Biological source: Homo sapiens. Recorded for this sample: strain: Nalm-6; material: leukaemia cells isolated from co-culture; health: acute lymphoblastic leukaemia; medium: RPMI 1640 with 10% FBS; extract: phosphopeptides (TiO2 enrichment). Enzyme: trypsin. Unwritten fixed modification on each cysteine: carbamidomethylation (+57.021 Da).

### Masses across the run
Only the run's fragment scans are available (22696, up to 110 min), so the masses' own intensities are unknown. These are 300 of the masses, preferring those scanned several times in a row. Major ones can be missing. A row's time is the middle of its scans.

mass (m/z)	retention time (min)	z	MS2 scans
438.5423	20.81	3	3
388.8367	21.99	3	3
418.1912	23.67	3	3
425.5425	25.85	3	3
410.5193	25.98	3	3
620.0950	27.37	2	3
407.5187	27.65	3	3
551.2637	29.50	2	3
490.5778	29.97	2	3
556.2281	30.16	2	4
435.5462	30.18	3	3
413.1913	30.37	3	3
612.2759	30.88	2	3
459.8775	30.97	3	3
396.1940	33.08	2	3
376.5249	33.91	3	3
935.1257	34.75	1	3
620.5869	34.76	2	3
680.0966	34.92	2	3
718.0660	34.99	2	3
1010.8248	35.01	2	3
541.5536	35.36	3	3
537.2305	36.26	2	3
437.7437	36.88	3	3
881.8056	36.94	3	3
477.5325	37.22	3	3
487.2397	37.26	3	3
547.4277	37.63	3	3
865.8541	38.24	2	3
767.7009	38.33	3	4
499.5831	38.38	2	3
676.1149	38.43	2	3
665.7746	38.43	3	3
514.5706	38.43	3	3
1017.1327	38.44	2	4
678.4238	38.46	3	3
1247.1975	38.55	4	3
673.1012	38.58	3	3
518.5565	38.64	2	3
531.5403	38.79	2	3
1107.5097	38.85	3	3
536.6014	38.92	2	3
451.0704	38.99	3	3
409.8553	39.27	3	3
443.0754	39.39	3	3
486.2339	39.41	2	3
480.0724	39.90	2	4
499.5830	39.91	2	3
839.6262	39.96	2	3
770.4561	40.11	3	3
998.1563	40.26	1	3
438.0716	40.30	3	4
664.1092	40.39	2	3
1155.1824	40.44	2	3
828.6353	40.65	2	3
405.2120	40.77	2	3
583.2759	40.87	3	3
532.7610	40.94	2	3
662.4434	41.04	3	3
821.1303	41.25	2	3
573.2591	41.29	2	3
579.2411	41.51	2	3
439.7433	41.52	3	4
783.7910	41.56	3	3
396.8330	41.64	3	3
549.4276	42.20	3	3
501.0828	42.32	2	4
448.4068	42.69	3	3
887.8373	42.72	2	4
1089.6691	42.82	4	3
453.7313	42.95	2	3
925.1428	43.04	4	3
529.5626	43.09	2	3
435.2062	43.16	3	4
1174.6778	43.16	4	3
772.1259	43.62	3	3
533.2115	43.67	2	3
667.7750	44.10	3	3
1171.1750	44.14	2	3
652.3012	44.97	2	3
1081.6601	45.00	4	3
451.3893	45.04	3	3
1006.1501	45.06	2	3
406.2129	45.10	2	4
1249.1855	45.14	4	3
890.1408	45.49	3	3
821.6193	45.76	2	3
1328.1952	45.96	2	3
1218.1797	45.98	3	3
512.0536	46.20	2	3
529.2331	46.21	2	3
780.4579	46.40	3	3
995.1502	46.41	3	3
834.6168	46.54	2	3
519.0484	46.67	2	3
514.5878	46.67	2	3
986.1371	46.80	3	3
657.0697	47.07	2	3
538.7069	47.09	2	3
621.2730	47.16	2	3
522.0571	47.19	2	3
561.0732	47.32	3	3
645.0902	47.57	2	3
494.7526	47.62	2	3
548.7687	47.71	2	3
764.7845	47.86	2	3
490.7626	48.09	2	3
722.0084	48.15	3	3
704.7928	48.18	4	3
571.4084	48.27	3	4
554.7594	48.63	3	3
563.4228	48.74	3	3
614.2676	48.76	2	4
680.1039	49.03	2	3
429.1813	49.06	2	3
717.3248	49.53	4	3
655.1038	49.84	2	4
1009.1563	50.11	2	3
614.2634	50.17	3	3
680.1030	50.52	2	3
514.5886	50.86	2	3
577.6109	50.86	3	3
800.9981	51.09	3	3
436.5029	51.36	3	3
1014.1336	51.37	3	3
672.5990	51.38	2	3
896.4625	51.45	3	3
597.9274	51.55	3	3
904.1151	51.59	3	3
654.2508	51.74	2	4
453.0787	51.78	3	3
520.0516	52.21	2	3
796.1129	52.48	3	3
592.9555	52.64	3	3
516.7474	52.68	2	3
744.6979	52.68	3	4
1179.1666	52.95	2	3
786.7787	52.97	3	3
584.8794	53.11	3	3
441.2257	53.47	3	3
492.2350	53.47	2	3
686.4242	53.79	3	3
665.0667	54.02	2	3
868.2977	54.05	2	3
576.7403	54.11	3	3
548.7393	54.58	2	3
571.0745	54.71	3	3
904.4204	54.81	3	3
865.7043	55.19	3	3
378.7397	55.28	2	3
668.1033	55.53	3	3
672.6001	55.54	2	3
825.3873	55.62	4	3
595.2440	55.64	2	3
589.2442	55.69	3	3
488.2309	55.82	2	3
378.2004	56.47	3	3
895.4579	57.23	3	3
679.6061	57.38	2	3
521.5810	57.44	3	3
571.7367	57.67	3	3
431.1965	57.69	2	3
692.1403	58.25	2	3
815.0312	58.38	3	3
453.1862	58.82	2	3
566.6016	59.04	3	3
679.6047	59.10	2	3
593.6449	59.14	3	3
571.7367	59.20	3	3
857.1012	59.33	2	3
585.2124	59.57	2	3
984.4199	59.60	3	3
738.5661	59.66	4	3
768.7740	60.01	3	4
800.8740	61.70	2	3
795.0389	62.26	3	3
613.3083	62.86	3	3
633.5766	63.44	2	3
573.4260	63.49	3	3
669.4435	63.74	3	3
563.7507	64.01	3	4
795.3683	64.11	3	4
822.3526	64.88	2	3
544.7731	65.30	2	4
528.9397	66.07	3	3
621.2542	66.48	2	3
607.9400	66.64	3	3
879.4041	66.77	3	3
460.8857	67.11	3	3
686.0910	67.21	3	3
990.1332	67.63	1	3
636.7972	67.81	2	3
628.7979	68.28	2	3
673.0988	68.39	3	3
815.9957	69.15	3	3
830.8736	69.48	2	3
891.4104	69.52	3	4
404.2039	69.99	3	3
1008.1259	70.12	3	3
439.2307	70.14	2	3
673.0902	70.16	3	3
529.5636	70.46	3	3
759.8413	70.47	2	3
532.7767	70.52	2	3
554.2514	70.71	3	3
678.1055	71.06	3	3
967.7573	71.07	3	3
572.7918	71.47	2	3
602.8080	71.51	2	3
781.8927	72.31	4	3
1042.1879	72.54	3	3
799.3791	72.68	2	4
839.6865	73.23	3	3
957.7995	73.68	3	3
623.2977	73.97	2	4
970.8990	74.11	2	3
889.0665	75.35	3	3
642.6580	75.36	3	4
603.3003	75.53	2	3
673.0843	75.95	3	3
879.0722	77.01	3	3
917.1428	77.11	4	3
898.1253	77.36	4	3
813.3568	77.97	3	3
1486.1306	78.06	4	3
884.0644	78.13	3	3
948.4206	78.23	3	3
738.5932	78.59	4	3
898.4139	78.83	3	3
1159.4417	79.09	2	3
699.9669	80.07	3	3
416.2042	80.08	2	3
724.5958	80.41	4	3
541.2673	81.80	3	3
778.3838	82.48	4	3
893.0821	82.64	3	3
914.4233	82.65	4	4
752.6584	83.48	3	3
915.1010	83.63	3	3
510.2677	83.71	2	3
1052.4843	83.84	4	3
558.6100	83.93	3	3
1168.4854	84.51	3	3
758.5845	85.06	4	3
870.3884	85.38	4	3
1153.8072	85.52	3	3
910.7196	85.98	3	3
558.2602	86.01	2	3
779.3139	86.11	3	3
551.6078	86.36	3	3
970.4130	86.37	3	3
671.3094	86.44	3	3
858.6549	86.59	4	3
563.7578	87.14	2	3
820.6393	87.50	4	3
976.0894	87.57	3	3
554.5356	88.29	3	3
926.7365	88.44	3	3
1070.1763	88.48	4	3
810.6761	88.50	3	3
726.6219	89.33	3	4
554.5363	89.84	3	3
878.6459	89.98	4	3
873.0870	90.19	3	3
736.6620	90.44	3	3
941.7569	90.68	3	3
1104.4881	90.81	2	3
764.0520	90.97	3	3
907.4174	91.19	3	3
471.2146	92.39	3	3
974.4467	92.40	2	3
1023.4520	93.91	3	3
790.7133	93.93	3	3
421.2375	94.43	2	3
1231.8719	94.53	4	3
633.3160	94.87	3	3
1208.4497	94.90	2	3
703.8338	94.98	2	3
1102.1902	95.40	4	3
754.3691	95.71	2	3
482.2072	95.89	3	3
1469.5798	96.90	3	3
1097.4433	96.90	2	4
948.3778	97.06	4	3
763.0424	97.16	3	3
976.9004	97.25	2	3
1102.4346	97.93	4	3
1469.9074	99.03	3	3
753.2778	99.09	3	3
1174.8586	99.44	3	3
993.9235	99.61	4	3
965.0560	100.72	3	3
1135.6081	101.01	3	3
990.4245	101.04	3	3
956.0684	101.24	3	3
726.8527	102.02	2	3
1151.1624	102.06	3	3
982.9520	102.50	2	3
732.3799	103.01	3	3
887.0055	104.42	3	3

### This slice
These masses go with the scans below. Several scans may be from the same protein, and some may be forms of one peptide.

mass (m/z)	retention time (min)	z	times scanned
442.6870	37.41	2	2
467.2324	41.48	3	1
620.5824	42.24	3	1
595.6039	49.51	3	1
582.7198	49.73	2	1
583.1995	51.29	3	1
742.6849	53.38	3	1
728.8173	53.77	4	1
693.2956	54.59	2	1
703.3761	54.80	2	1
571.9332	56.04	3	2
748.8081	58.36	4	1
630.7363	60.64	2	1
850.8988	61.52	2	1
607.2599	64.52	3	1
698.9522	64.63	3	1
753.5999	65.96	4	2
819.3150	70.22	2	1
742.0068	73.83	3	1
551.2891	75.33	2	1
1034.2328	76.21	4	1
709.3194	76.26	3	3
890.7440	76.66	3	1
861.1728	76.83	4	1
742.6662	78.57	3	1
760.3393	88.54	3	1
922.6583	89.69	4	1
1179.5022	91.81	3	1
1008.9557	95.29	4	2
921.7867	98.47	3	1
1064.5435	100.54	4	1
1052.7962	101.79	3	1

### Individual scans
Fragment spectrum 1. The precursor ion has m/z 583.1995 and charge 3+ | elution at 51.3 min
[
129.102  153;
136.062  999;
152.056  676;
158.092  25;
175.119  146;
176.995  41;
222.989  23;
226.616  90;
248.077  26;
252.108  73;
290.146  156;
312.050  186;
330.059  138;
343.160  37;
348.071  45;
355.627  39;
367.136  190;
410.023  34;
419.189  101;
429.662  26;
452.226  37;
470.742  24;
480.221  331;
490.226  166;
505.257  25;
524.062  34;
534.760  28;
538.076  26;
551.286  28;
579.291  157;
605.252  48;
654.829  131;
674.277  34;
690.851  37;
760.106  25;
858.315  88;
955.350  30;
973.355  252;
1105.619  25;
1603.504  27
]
Ranked matches:
1) HNDIVDS(+79.97)DS(+79.97)DAEDR, probability 99%
Interpreted peaks: y1-NH3 158.092, y1 175.119, b2 252.108, y2 290.146, int(NDI) 343.160, b3 367.136, y3 419.189, a4 452.226, b4 480.221, y4 490.226, b5 579.291, y5 605.252, y6-H3PO4 674.277

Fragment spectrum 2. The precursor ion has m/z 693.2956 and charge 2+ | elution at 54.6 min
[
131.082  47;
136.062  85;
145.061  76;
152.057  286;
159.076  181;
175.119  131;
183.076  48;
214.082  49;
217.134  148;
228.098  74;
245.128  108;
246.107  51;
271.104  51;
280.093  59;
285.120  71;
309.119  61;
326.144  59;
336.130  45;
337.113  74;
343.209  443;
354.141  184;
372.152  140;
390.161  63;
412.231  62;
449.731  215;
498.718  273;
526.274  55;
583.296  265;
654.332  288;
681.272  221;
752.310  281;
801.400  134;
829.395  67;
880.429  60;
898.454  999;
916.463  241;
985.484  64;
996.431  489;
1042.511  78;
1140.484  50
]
Ranked matches:
1) TGSGSPFAGNS(+79.97)PAR, probability 99%
Interpreted peaks: a2 131.082, int(GS) 145.061, b2 159.076, y1 175.119, int(PF-CO) 217.134, b3-H2O 228.098, int(PF) 245.128, b3 246.107, b4-H2O 285.120, y3 343.209, b5-H2O 372.152, b5 390.161, y4-H3PO4 412.231, y9-H3PO4 2+ 449.731, y9 2+ 498.718, y5-H3PO4 526.274, y6-H3PO4 583.296, y7-H3PO4 654.332, y6 681.272, y7 752.310, y8-H3PO4 801.400, y9-H3PO4 898.454, y10-H3PO4 985.484, y9 996.431, y11-H3PO4 1042.511, y11 1140.484

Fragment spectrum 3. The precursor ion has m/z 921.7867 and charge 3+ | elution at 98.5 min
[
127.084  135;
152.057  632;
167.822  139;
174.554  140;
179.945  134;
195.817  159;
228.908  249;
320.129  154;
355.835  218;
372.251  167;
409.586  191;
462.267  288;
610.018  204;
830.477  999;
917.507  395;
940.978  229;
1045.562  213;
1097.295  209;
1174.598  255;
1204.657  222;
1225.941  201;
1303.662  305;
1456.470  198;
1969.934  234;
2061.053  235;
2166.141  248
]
Ranked matches:
1) VTTEIQLPSQS(+79.97)PVEEQSPASLSSLR, probability 70%
2) VTTEIQLPS(+79.97)QSPVEEQSPASLSSLR, probability 15%
Interpreted peaks under the best match: y4 462.267, y8 830.477, y9 917.507, y18-H3PO4 2+ 940.978, y10 1045.562, y11 1174.598, y12 1303.662

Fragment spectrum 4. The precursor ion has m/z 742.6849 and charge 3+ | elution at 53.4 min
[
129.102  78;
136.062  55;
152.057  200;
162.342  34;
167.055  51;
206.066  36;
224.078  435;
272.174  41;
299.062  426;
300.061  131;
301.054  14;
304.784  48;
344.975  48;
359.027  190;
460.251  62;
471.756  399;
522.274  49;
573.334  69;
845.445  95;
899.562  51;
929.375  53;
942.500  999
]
Ranked matches:
1) SKS(+79.97)PASTSSVNGTPGSQLSTPR, probability 40%
2) S(+79.97)KSPASTSSVNGTPGSQLSTPR, probability 15%
3) SKSPASTSS(+79.97)VNGTPGSQLSTPR, probability 10%
4) SKSPAS(+79.97)TSSVNGTPGSQLSTPR, probability 10%
Interpreted peaks under the best match: y2 272.174, y4 460.251, y9 2+ 471.756, y10 2+ 522.274, y5 573.334, y8 845.445, y9 942.500

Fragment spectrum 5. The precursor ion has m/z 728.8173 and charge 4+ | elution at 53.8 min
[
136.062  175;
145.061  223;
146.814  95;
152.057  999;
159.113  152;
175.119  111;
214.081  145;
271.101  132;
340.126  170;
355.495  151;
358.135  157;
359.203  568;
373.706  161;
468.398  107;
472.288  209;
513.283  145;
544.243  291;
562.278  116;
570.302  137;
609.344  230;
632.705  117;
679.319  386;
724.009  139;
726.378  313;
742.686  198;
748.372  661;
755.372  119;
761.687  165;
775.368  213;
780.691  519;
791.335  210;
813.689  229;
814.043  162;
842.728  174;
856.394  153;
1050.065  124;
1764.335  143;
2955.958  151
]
Ranked matches:
1) SGSGSVGNGSSRYS(+79.97)PSQNS(+79.97)PIHHIPSR, probability 45%
2) SGS(+79.97)GSVGNGSSRYSPSQNS(+79.97)PIHHIPSR, probability 20%
3) SGSGSVGNGSS(+79.97)RYSPSQNS(+79.97)PIHHIPSR, probability 5%
4) SGSGSVGNGS(+79.97)SRYSPSQNS(+79.97)PIHHIPSR, probability 5%
Interpreted peaks under the best match: b2 145.061, y1 175.119, b3-H2O 214.081, b4-H2O 271.101, b5-H2O 358.135, y3 359.203, y6 2+ 373.706, y4 472.288, y9-H3PO4 2+ 513.283, y9 2+ 562.278, y10-H3PO4 2+ 570.302, y5 609.344, y13-H3PO4 2+ 726.378, y13 2+ 775.368

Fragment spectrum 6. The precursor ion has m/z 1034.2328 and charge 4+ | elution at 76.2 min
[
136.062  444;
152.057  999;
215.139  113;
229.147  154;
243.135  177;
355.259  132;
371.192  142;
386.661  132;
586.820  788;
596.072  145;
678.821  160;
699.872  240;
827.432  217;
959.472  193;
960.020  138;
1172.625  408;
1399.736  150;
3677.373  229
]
Ranked matches:
1) LEQPEEDKYS(+79.97)KPTAPAPSAPPS(+79.97)PSAPEPPKADLFEQK, probability 15%
2) LEQPEEDKYSKPTAPAPS(+79.97)APPS(+79.97)PSAPEPPKADLFEQK, probability 15%
3) LEQPEEDKYSKPT(+79.97)APAPSAPPS(+79.97)PSAPEPPKADLFEQK, probability 10%
4) LEQPEEDKY(+79.97)SKPTAPAPSAPPS(+79.97)PSAPEPPKADLFEQK, probability 10%
Interpreted peaks under the best match: a2 215.139, b2 243.135, b3 371.192, y10 2+ 586.820, y12 2+ 699.872, y15 2+ 827.432, y17 2+ 959.472, y10 1172.625

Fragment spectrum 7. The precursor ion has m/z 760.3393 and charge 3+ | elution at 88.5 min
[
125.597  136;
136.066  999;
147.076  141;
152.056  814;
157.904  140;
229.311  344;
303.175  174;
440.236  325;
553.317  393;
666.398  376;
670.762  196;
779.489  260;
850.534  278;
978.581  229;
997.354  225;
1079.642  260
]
Ranked matches:
1) SSS(+79.97)SGSDDYAYTQALLLHQR, probability 20%
2) SSSS(+79.97)GSDDYAYTQALLLHQR, probability 20%
3) SS(+79.97)SSGSDDYAYTQALLLHQR, probability 20%
4) SSSSGS(+79.97)DDYAYTQALLLHQR, probability 15%
Interpreted peaks under the best match: a2 147.076, y2 303.175, y3 440.236, y4 553.317, y5 666.398, y6 779.489, y7 850.534, y8 978.581, y9 1079.642

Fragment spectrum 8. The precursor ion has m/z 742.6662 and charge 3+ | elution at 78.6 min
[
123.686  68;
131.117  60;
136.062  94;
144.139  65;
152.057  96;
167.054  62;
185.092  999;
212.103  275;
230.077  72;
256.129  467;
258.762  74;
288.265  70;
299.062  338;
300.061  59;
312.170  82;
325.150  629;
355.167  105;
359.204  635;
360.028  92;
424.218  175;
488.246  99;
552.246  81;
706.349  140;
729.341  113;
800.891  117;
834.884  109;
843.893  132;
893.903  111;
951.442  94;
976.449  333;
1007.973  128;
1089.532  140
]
Ranked matches:
1) (+42.01)-AAASVSAASGSHLSNS(+79.97)FAEPSR, probability 65%
2) (+42.01)-AAASVSAASGSHLS(+79.97)NSFAEPSR, probability 25%
Interpreted peaks under the best match: b2 185.092, b3 256.129, b4-H2O 325.150, y3 359.204, b5-H2O 424.218, y4 488.246, y6 706.349, y14-H3PO4 2+ 729.341, y17-H3PO4 2+ 843.893, y9-H3PO4 976.449, y21-H3PO4 2+ 1007.973, y10-H3PO4 1089.532

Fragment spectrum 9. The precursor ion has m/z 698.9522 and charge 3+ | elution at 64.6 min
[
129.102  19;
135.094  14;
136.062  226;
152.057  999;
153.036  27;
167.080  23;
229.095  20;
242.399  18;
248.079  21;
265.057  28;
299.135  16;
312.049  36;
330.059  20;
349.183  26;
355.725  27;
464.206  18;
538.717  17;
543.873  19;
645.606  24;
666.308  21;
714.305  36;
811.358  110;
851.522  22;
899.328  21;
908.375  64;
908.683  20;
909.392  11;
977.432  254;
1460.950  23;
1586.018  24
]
Ranked matches:
1) GGTTSWGTSGQPS(+79.97)PSYDSSR, probability 85%
Interpreted peaks: b4-H2O 299.135, y3 349.183, y4 464.206, y6 714.305, y7 811.358, y9-H3PO4 977.432

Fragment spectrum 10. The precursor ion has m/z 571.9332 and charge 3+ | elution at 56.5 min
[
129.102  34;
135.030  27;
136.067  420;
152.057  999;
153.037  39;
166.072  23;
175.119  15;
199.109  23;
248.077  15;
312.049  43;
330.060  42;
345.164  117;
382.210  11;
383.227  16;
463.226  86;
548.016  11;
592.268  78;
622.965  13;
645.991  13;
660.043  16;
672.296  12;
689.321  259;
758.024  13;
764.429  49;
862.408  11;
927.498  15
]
Ranked matches:
1) S(+79.97)PSKPTLAYPESNSR, probability 60%
2) SPS(+79.97)KPTLAYPESNSR, probability 20%
3) SPSKPT(+79.97)LAYPESNSR, probability 10%
Interpreted peaks under the best match: y1 175.119, y6 2+ 345.164, b4-H3PO4 382.210, int(PTLA) 383.227, y4 463.226, y5 592.268, y6-NH3 672.296, y6 689.321, b8-H3PO4 764.429, b8 862.408, b9-H3PO4 927.498

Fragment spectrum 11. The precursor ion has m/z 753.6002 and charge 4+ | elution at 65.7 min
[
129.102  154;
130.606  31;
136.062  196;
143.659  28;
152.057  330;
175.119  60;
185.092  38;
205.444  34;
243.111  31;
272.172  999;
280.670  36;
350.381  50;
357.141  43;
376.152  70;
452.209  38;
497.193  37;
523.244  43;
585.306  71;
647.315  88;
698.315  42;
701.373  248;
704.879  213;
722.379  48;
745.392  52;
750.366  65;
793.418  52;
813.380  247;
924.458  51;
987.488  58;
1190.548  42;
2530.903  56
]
Ranked matches:
1) AAKPGPAEAPSPTAS(+79.97)PSGDASPPATAPYDPR, probability 20%
2) AAKPGPAEAPS(+79.97)PTASPSGDASPPATAPYDPR, probability 20%
3) AAKPGPAEAPSPTASPSGDAS(+79.97)PPATAPYDPR, probability 15%
Interpreted peaks under the best match: y1 175.119, y2 272.172, int(PSGD) 357.141, int(PYD) 376.152, y5 647.315, b15-H2O 2+ 698.315, b8 722.379, b9 793.418, y9 987.488

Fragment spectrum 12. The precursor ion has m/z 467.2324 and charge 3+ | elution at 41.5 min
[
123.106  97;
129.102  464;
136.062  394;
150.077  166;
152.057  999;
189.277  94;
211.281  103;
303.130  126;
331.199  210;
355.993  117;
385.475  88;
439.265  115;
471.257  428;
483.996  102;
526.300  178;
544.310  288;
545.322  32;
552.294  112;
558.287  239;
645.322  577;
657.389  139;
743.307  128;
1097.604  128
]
Ranked matches:
1) KIQSSLSSAS(+79.97)PSK, probability 85%
Interpreted peaks: y1-H2O 129.102, int(QSS) 303.130, y3 331.199, b4-H2O 439.265, y5-H3PO4 471.257, b5-H2O 526.300, b5 544.310, y6-H3PO4 558.287, y7-H3PO4 645.322, b6 657.389, y7 743.307

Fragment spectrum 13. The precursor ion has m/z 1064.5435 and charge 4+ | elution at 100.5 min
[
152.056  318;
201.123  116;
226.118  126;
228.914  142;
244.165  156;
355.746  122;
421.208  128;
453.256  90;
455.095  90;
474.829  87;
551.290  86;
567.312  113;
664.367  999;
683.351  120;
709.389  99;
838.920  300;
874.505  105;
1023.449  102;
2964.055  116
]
Ranked matches:
1) EVEQPRPQDSNLS(+79.97)LTVPAPTVAATPQLVTSSSPLPPPEPK, probability 15%
2) EVEQPRPQDS(+79.97)NLSLTVPAPTVAATPQLVTSSSPLPPPEPK, probability 15%
3) EVEQPRPQDSNLSLTVPAPTVAATPQLVTSSS(+79.97)PLPPPEPK, probability 10%
4) EVEQPRPQDSNLSLT(+79.97)VPAPTVAATPQLVTSSSPLPPPEPK, probability 5%
Interpreted peaks under the best match: a2 201.123, int(QP) 226.118, y2 244.165, int(PPPE) 421.208, y5 567.312, y6 664.367, b15-H3PO4 2+ 838.920, y8 874.505

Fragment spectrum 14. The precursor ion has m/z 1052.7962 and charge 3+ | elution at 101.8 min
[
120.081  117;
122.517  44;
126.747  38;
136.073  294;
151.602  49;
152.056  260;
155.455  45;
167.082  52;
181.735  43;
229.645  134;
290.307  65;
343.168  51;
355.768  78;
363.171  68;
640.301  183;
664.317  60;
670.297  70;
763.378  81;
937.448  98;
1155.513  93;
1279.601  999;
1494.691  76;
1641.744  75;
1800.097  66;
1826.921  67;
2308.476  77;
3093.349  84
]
Ranked matches:
1) VS(+79.97)PSSTEADGELYVFNTPSGTSSVETQMR, probability 50%
2) VSPS(+79.97)STEADGELYVFNTPSGTSSVETQMR, probability 15%
3) VSPSS(+79.97)TEADGELYVFNTPSGTSSVETQMR, probability 15%
4) VSPSST(+79.97)EADGELYVFNTPSGTSSVETQMR, probability 5%
Interpreted peaks under the best match: imm(F) 120.081, imm(Y) 136.073, y12 2+ 640.301, y5 664.317, b7-H3PO4 670.297, y6 763.378, y8 937.448, b12-H3PO4 1155.513, y12 1279.601, y14 1494.691, y15 1641.744

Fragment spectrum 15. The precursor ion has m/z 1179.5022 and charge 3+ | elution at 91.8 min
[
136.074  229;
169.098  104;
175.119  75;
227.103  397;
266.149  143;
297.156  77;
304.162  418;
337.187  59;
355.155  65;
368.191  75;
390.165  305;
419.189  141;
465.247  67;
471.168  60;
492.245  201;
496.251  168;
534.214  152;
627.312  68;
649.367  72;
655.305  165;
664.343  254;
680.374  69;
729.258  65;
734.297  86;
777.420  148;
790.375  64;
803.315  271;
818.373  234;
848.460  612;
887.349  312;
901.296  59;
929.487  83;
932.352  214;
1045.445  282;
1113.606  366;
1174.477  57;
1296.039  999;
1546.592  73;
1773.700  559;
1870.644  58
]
Ranked matches:
1) LAPAPAQAGAPPAPEYYPEEDEELES(+79.97)AEDDER, probability 90%
Interpreted peaks: imm(Y) 136.074, int(AP) 169.098, y1 175.119, int(PE) 227.103, int(PAP) 266.149, int(PAQ) 297.156, y2 304.162, int(APAP) 337.187, int(APAQ) 368.191, int(PEY) 390.165, y3 419.189, int(PAPAQ) 465.247, int(PPAPE) 492.245, int(PAQAGA) 496.251, y4 534.214, b7 649.367, int(PPAPEY) 655.305, int(PEEDEE) 729.258, y6 734.297, b9 777.420, y7-H3PO4 803.315, b10 848.460, y15-H3PO4 2+ 887.349, y7 901.296, y8-H3PO4 932.352, y9-H3PO4 1045.445, b13 1113.606, y10-H3PO4 1174.477, y22-H3PO4 2+ 1296.039, y15-H3PO4 1773.700

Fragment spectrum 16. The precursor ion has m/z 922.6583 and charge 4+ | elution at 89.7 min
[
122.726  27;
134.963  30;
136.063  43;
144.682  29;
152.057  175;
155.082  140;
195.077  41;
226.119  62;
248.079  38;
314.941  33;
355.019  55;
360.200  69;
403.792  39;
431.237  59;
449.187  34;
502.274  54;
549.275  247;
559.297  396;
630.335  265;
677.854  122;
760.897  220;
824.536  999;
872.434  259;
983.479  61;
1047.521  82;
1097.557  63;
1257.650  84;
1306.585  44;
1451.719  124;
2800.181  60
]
Ranked matches:
1) ES(+79.97)PRPLQLPGAEGPAIS(+79.97)DGEEGGGEPGAGGGAAGAAGAGR, probability 60%
Interpreted peaks: int(PG) 155.082, int(PGA) 226.119, y4 360.200, y5 431.237, y6 502.274, y15 2+ 549.275, y7 559.297, y8 630.335, y12 872.434, b8-H2O 983.479, y15 1097.557, b12-H3PO4 1257.650

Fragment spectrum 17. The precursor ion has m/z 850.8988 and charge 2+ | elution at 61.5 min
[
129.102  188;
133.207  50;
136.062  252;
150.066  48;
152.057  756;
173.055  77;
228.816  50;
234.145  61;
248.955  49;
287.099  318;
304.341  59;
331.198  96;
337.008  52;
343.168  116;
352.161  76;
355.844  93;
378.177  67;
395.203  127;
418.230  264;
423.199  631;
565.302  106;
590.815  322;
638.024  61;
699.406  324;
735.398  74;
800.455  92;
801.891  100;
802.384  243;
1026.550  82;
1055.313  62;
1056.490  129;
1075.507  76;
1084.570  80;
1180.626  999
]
Ranked matches:
1) AGGS(+79.97)PAPGPETPAISPSK, probability 90%
Interpreted peaks: y1-H2O 129.102, y2 234.145, y3 331.198, b5-H3PO4 352.161, y4 418.230, b6-H3PO4 423.199, y12 2+ 590.815, y7 699.406, y8 800.455, y10 1026.550, y12 1180.626

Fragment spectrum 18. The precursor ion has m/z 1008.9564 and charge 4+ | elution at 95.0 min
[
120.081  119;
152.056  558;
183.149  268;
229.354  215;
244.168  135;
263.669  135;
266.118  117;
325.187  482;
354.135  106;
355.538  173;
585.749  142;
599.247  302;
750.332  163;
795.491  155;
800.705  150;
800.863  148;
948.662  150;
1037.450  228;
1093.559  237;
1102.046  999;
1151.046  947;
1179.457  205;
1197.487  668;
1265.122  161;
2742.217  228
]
Ranked matches:
1) EGPTDHLESACPLNLPLQNNHTAADMYLS(+79.97)PVRS(+79.97)PK, probability 35%
2) EGPTDHLESACPLNLPLQNNHTAADMY(+79.97)LSPVRS(+79.97)PK, probability 10%
3) EGPTDHLESACPLNLPLQNNHT(+79.97)AADMYLSPVRS(+79.97)PK, probability 5%
Interpreted peaks under the best match: y2 244.168, b3-H2O 266.118, int(PLN) 325.187, b11 2+ 599.247, b7 750.332, b10 1037.450, y20-H3PO4 2+ 1151.046, b11-H2O 1179.457, b11 1197.487

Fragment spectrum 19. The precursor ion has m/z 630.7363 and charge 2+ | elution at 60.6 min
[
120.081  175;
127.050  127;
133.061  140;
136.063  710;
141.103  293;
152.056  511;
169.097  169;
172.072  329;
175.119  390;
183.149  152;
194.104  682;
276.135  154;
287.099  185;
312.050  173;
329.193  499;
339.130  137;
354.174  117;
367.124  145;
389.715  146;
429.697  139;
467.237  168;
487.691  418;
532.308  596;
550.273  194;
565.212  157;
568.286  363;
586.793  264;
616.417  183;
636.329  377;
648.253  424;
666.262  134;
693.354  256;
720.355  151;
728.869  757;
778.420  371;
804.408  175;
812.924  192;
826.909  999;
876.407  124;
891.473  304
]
Ranked matches:
1) GNDPLTS(+79.97)S(+79.97)PGR, probability 90%
2) GNDPLT(+79.97)SS(+79.97)PGR, probability 10%
Interpreted peaks under the best match: b2 172.072, y1 175.119, b3 287.099, y3 329.193, b4-NH3 367.124, y8 2+ 487.691, y5-H3PO4 565.212, y6-H3PO4 666.262, y8-H3PO4 876.407

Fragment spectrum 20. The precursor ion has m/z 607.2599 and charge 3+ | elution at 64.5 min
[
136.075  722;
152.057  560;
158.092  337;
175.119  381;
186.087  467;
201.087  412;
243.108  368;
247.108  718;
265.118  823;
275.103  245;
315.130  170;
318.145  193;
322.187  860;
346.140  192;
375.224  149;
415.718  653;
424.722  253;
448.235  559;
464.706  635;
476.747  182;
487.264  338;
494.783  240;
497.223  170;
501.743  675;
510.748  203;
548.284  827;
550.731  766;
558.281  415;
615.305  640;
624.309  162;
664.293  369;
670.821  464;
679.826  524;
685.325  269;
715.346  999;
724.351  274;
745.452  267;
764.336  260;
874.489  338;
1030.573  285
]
Ranked matches:
1) EYAENIGDGRS(+79.97)PEFR, probability 99%
Interpreted peaks: imm(Y) 136.075, y1-NH3 158.092, y1 175.119, int(AE) 201.087, a2 265.118, b2-H2O 275.103, int(AEN) 315.130, y2 322.187, b3-H2O 346.140, y7-H3PO4 2+ 415.718, y7 2+ 464.706, y9-H3PO4 2+ 501.743, y4 548.284, y9 2+ 550.731, y10-H3PO4 2+ 558.281, y11-H3PO4 2+ 615.305, y11 2+ 664.293, y12-H3PO4 2+ 679.826, y13-H3PO4 2+ 715.346, y13 2+ 764.336

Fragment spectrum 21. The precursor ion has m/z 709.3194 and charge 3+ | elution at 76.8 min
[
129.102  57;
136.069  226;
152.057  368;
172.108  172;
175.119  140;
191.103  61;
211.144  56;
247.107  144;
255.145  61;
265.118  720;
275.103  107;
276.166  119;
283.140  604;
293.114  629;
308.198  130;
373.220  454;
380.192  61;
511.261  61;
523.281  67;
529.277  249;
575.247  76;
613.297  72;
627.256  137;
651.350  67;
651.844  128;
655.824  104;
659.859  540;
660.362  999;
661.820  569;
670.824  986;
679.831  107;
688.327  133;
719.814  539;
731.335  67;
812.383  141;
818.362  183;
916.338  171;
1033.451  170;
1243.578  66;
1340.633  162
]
Ranked matches:
1) EYIPGQPPLSQSSDSS(+79.97)PTR, probability 70%
2) EYIPGQPPLSQSSDS(+79.97)SPTR, probability 30%
Interpreted peaks under the best match: y1 175.119, int(IP) 211.144, a2 265.118, b2-H2O 275.103, y2 276.166, int(PGQ) 283.140, b2 293.114, int(PPL) 308.198, y3 373.220, int(PGQP) 380.192, y5-H3PO4 529.277, y5 627.256, y13-H3PO4 2+ 670.824, b6 688.327, y13 2+ 719.814, y7-H3PO4 731.335, y8-H3PO4 818.362, y8 916.338, y10-H3PO4 1033.451, y12-H3PO4 1243.578, y13-H3PO4 1340.633

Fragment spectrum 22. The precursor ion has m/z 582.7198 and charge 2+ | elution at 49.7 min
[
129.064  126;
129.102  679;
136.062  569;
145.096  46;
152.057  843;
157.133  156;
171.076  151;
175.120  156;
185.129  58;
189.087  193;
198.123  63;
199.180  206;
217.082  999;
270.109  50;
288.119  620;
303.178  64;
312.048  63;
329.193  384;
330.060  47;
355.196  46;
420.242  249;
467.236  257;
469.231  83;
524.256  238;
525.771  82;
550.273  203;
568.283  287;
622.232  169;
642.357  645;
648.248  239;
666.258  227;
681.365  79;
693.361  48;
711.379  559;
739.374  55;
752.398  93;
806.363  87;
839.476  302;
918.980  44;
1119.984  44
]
Ranked matches:
1) TDALT(+79.97)SS(+79.97)PGR, probability 55%
2) TDALTS(+79.97)S(+79.97)PGR, probability 25%
3) TDALT(+79.97)S(+79.97)SPGR, probability 15%
Interpreted peaks under the best match: y1 175.120, a2 189.087, b2 217.082, b3-H2O 270.109, b3 288.119, y3 329.193, y6-H3PO4 666.258

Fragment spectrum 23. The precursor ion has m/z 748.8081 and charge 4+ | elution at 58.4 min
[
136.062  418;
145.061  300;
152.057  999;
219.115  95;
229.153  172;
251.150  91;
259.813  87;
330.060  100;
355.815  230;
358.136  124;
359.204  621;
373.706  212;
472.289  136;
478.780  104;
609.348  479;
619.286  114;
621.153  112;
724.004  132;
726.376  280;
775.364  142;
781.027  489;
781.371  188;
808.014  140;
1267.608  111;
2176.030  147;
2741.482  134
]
Ranked matches:
1) SGSGS(+79.97)VGNGSSRYS(+79.97)PSQNS(+79.97)PIHHIPSR, probability 15%
2) SGS(+79.97)GSVGNGSSRYS(+79.97)PSQNS(+79.97)PIHHIPSR, probability 15%
3) SGSGSVGNGSS(+79.97)RYS(+79.97)PSQNS(+79.97)PIHHIPSR, probability 10%
4) SGSGSVGNGS(+79.97)SRYS(+79.97)PSQNS(+79.97)PIHHIPSR, probability 10%
Interpreted peaks under the best match: b2 145.061, int(IH) 251.150, b5-H3PO4 358.136, y3 359.204, y6 2+ 373.706, y4 472.289, y8 2+ 478.780, y5 609.348, y10 2+ 619.286, y13-H3PO4 2+ 726.376, y13 2+ 775.364

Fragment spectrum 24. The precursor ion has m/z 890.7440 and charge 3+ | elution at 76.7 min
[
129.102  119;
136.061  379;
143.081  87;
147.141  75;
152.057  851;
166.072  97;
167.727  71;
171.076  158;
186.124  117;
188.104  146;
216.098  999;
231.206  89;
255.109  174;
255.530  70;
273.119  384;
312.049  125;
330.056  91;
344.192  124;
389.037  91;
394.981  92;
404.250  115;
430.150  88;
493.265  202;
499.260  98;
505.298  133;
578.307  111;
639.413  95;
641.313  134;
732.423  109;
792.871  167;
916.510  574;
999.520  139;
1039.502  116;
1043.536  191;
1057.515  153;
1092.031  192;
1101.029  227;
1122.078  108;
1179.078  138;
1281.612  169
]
Ranked matches:
1) NTGVSPASRPS(+79.97)PGTPTS(+79.97)PSNLTSGLK, probability 60%
2) NTGVSPASRPSPGT(+79.97)PTS(+79.97)PSNLTSGLK, probability 10%
3) NTGVSPAS(+79.97)RPSPGTPTS(+79.97)PSNLTSGLK, probability 10%
Interpreted peaks under the best match: y1-H2O 129.102, a2 188.104, b2 216.098, b3-H2O 255.109, b3 273.119, y4 404.250, y10-H3PO4 2+ 493.265, y5 505.298, y12 2+ 641.313, y7 732.423, y9 916.510, y21-H3PO4 2+ 1057.515, y22-H3PO4 2+ 1101.029, y24-H3PO4 2+ 1179.078, y12 1281.612

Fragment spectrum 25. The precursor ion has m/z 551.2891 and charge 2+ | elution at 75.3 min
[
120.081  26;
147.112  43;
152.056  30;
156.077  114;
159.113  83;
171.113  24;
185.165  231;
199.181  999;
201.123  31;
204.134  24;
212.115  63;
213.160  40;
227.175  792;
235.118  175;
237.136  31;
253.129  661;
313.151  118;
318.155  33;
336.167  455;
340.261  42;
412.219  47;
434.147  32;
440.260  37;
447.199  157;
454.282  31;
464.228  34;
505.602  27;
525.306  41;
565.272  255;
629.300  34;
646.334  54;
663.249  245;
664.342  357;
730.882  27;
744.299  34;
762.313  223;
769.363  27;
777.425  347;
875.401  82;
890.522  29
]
Ranked matches:
1) ILIVTQT(+79.97)PH, probability 99%
Interpreted peaks: y1 156.077, int(IV-CO) 185.165, a2 199.181, int(VT) 201.123, int(IV) 213.160, b2 227.175, y2-H2O 235.118, y2 253.129, y3-H3PO4 336.167, b3 340.261, y3 434.147, y4-H3PO4 464.228, y5-H3PO4 565.272, y5 663.249, y6-H3PO4 664.342, y6-H2O 744.299, y6 762.313, y7-H3PO4 777.425, y7 875.401, y8-H3PO4 890.522

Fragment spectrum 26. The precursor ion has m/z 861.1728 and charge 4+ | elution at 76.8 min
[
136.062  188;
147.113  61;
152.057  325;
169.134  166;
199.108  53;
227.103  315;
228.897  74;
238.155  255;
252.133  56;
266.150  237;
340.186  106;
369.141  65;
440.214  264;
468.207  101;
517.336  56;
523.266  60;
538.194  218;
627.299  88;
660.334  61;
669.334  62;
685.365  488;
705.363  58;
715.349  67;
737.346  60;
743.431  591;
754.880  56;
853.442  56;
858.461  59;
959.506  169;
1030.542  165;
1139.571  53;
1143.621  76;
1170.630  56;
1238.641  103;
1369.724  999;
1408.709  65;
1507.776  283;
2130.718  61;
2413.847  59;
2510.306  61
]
Ranked matches:
1) SDS(+79.97)PVPTAPTSGGPKPSTASAVPELATDPELEKK, probability 60%
2) S(+79.97)DSPVPTAPTSGGPKPSTASAVPELATDPELEKK, probability 15%
Interpreted peaks under the best match: y1 147.113, int(PT) 199.108, int(PE) 227.103, int(PEL) 340.186, b4-H3PO4 369.141, b5-H3PO4 468.207, y4 517.336, int(PELATD) 627.299, y12 2+ 685.365, b8-H3PO4 737.346, y6 743.431, y7 858.461, y8 959.506, y9 1030.542, y10 1143.621, y12 1369.724, y25 2510.306

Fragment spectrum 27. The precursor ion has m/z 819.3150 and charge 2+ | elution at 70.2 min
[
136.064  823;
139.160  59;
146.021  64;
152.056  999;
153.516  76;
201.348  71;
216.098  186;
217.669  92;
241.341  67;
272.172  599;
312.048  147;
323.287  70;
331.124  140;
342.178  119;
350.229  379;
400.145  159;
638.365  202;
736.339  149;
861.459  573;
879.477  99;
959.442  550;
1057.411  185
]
Ranked matches:
1) SQDSYPGS(+79.97)PSLS(+79.97)PR, probability 85%
2) SQDSYPGS(+79.97)PS(+79.97)LSPR, probability 5%
Interpreted peaks under the best match: b2 216.098, y2 272.172, b3 331.124, b4-H2O 400.145, y6-H3PO4 638.365, y6 736.339, y9-H3PO4 959.442, y9 1057.411

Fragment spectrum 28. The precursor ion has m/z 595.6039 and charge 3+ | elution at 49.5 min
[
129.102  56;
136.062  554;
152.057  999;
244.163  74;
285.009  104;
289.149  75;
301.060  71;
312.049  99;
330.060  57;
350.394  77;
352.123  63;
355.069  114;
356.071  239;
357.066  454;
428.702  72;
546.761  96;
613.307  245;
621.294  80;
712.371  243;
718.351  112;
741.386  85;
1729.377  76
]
Ranked matches:
1) RPGNSTVTSS(+79.97)PPVT(+79.97)PK, probability 65%
2) RPGNSTVTS(+79.97)SPPVT(+79.97)PK, probability 15%
3) RPGNSTVT(+79.97)SSPPVT(+79.97)PK, probability 5%
Interpreted peaks under the best match: y1-H2O 129.102, y2 244.163, b6 613.307, y5 621.294, b7 712.371, y6 718.351

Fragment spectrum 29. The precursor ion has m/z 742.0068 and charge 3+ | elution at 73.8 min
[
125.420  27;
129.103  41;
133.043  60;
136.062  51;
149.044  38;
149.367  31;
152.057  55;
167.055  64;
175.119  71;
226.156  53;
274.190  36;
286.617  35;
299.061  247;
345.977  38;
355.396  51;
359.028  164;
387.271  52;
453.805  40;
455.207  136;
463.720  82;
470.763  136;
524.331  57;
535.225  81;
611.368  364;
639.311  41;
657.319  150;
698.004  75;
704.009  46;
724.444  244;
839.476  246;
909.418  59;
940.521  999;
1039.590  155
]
Ranked matches:
1) KPTDGASSS(+79.97)NCVTDISHLVR, probability 30%
2) KPTDGASS(+79.97)SNCVTDISHLVR, probability 25%
3) KPT(+79.97)DGASSSNCVTDISHLVR, probability 25%
4) KPTDGAS(+79.97)SSNCVTDISHLVR, probability 15%
Interpreted peaks under the best match: imm(C(cam)) 133.043, y1 175.119, b2 226.156, y2 274.190, y3 387.271, y8 2+ 470.763, y4 524.331, y5 611.368, b7-H2O 639.311, b7 657.319, y6 724.444, y7 839.476, y8 940.521, y9 1039.590

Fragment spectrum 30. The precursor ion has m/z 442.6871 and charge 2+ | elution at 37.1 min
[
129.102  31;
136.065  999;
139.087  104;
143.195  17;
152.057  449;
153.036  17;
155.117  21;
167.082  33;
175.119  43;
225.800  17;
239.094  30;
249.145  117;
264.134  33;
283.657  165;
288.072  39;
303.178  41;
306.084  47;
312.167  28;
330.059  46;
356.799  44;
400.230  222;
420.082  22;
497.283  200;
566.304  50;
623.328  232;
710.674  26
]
Ranked matches:
1) YGS(+79.97)PPQR, probability 98%
Interpreted peaks: y1 175.119, y4 2+ 249.145, y5-H3PO4 2+ 283.657, y2 303.178, y6-H3PO4 2+ 312.167, y3 400.230, y4 497.283, y5-H3PO4 566.304, y6-H3PO4 623.328

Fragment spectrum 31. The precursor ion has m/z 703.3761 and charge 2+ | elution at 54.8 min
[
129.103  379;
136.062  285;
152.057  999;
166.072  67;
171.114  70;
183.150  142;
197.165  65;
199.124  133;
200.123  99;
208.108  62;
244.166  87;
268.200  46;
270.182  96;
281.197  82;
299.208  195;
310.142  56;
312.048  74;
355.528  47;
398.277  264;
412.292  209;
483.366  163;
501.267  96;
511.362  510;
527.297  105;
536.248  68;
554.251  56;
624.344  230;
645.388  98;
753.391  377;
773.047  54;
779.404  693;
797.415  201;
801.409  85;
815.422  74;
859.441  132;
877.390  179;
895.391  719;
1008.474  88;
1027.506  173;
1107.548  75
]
Ranked matches:
1) KAVVLPGGTATS(+79.97)PK, probability 30%
2) KAVVLPGGT(+79.97)ATSPK, probability 30%
3) KAVVLPGGTAT(+79.97)SPK, probability 25%
Interpreted peaks under the best match: y1-H2O 129.103, y2 244.166, int(AVV) 270.182, b3-H2O 281.197, b3 299.208, b4 398.277, a5 483.366, b5 511.362, y9-H3PO4 797.415, y9-H2O 877.390, y9 895.391, y10 1008.474, y11 1107.548

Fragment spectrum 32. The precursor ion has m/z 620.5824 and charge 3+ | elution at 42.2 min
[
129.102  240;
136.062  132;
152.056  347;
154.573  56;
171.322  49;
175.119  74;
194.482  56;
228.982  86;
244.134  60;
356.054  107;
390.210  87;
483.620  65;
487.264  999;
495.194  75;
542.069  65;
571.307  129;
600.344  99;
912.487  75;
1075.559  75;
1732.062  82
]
Ranked matches:
1) GGGSCSGSAGGGGS(+79.97)GSLPSQR, probability 20%
2) GGGSCSGSAGGGGSGS(+79.97)LPSQR, probability 10%
3) GGGSCSGS(+79.97)AGGGGSGSLPSQR, probability 10%
4) GGGS(+79.97)CSGSAGGGGSGSLPSQR, probability 10%
Interpreted peaks under the best match: y1 175.119, y4 2+ 244.134, y3 390.210, y4 487.264, y5 600.344

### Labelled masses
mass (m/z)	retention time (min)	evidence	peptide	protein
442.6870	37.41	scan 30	YGS(+79.97)PPQR	CASC3
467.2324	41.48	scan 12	KIQSSLSSAS(+79.97)PSK	OBI1
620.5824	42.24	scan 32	GGGSCSGSAGGGGS(+79.97)GSLPSQR (only a guess)	CASC3, if the peptide is right
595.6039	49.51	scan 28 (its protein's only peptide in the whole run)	RPGNSTVTSS(+79.97)PPVT(+79.97)PK (site uncertain)	TICRR (rests on one peptide)
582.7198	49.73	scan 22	TDALT(+79.97)SS(+79.97)PGR (site uncertain)	MCM2
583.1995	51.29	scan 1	HNDIVDS(+79.97)DS(+79.97)DAEDR	NOP14
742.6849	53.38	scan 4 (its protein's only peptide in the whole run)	SKS(+79.97)PASTSSVNGTPGSQLSTPR (only a guess)	DCLK1, if the peptide is right (rests on one peptide)
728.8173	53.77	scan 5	SGSGSVGNGSSRYS(+79.97)PSQNS(+79.97)PIHHIPSR (only a guess)	BCLAF1, if the peptide is right
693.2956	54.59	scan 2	TGSGSPFAGNS(+79.97)PAR	ZC3H4
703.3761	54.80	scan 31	KAVVLPGGTATS(+79.97)PK (site uncertain)	ZNF687
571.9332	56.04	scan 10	S(+79.97)PSKPTLAYPESNSR (site uncertain)	CEP57
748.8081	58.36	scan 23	SGSGS(+79.97)VGNGSSRYS(+79.97)PSQNS(+79.97)PIHHIPSR (only a guess)	BCLAF1, if the peptide is right
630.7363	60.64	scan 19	GNDPLTS(+79.97)S(+79.97)PGR (site uncertain)	MCM2
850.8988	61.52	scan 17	AGGS(+79.97)PAPGPETPAISPSK	DUT
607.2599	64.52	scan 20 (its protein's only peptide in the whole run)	EYAENIGDGRS(+79.97)PEFR	CTNNBL1 (rests on one peptide)
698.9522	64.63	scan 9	GGTTSWGTSGQPS(+79.97)PSYDSSR	TCF12
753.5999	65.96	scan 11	AAKPGPAEAPSPTAS(+79.97)PSGDASPPATAPYDPR (only a guess)	ZC3H4, if the peptide is right
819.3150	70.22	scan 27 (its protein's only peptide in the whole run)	SQDSYPGS(+79.97)PSLS(+79.97)PR (site uncertain)	RANBP10 (rests on one peptide)
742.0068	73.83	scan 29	KPTDGASSS(+79.97)NCVTDISHLVR (site uncertain)	NASP
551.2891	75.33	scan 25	ILIVTQT(+79.97)PH	LARP1
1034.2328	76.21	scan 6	LEQPEEDKYS(+79.97)KPTAPAPSAPPS(+79.97)PSAPEPPKADLFEQK (only a guess)	MLLT6, if the peptide is right
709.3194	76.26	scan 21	EYIPGQPPLSQSSDSS(+79.97)PTR (site uncertain)	EPRS1
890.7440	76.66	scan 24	NTGVSPASRPS(+79.97)PGTPTS(+79.97)PSNLTSGLK (uncertain)	RPRD2, if the peptide is right
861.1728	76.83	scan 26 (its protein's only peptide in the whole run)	SDS(+79.97)PVPTAPTSGGPKPSTASAVPELATDPELEKK (uncertain)	METTL3, if the peptide is right (rests on one peptide)
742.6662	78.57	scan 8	(+42.01)-AAASVSAASGSHLSNS(+79.97)FAEPSR (site uncertain)	CEP57
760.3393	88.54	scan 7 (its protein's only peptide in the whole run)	SSS(+79.97)SGSDDYAYTQALLLHQR (only a guess)	TAB3, if the peptide is right (rests on one peptide)
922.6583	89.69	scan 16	ES(+79.97)PRPLQLPGAEGPAIS(+79.97)DGEEGGGEPGAGGGAAGAAGAGR (uncertain)	LARP1, if the peptide is right
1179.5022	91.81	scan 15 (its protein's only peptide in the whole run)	LAPAPAQAGAPPAPEYYPEEDEELES(+79.97)AEDDER	SUDS3 (rests on one peptide)
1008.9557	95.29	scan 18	EGPTDHLESACPLNLPLQNNHTAADMYLS(+79.97)PVRS(+79.97)PK (only a guess)	RB1, if the peptide is right
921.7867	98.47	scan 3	VTTEIQLPSQS(+79.97)PVEEQSPASLSSLR (site uncertain)	LMO7
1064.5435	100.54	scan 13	EVEQPRPQDSNLS(+79.97)LTVPAPTVAATPQLVTSSSPLPPPEPK (only a guess)	PHF8, if the peptide is right
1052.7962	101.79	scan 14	VS(+79.97)PSSTEADGELYVFNTPSGTSSVETQMR (site uncertain)	GAB1

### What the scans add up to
- Scans 8 and 10: 2 peptides of Centrosomal protein of 57 kDa (CEP57, Q86XR8). These scans cover residues 2-23 and 53-67 of its 500 residues.
- Scans 19 and 22: 2 peptides of DNA replication licensing factor MCM2 (MCM2, P49736). These scans cover residues 20-30 and 35-44 of its 904 residues.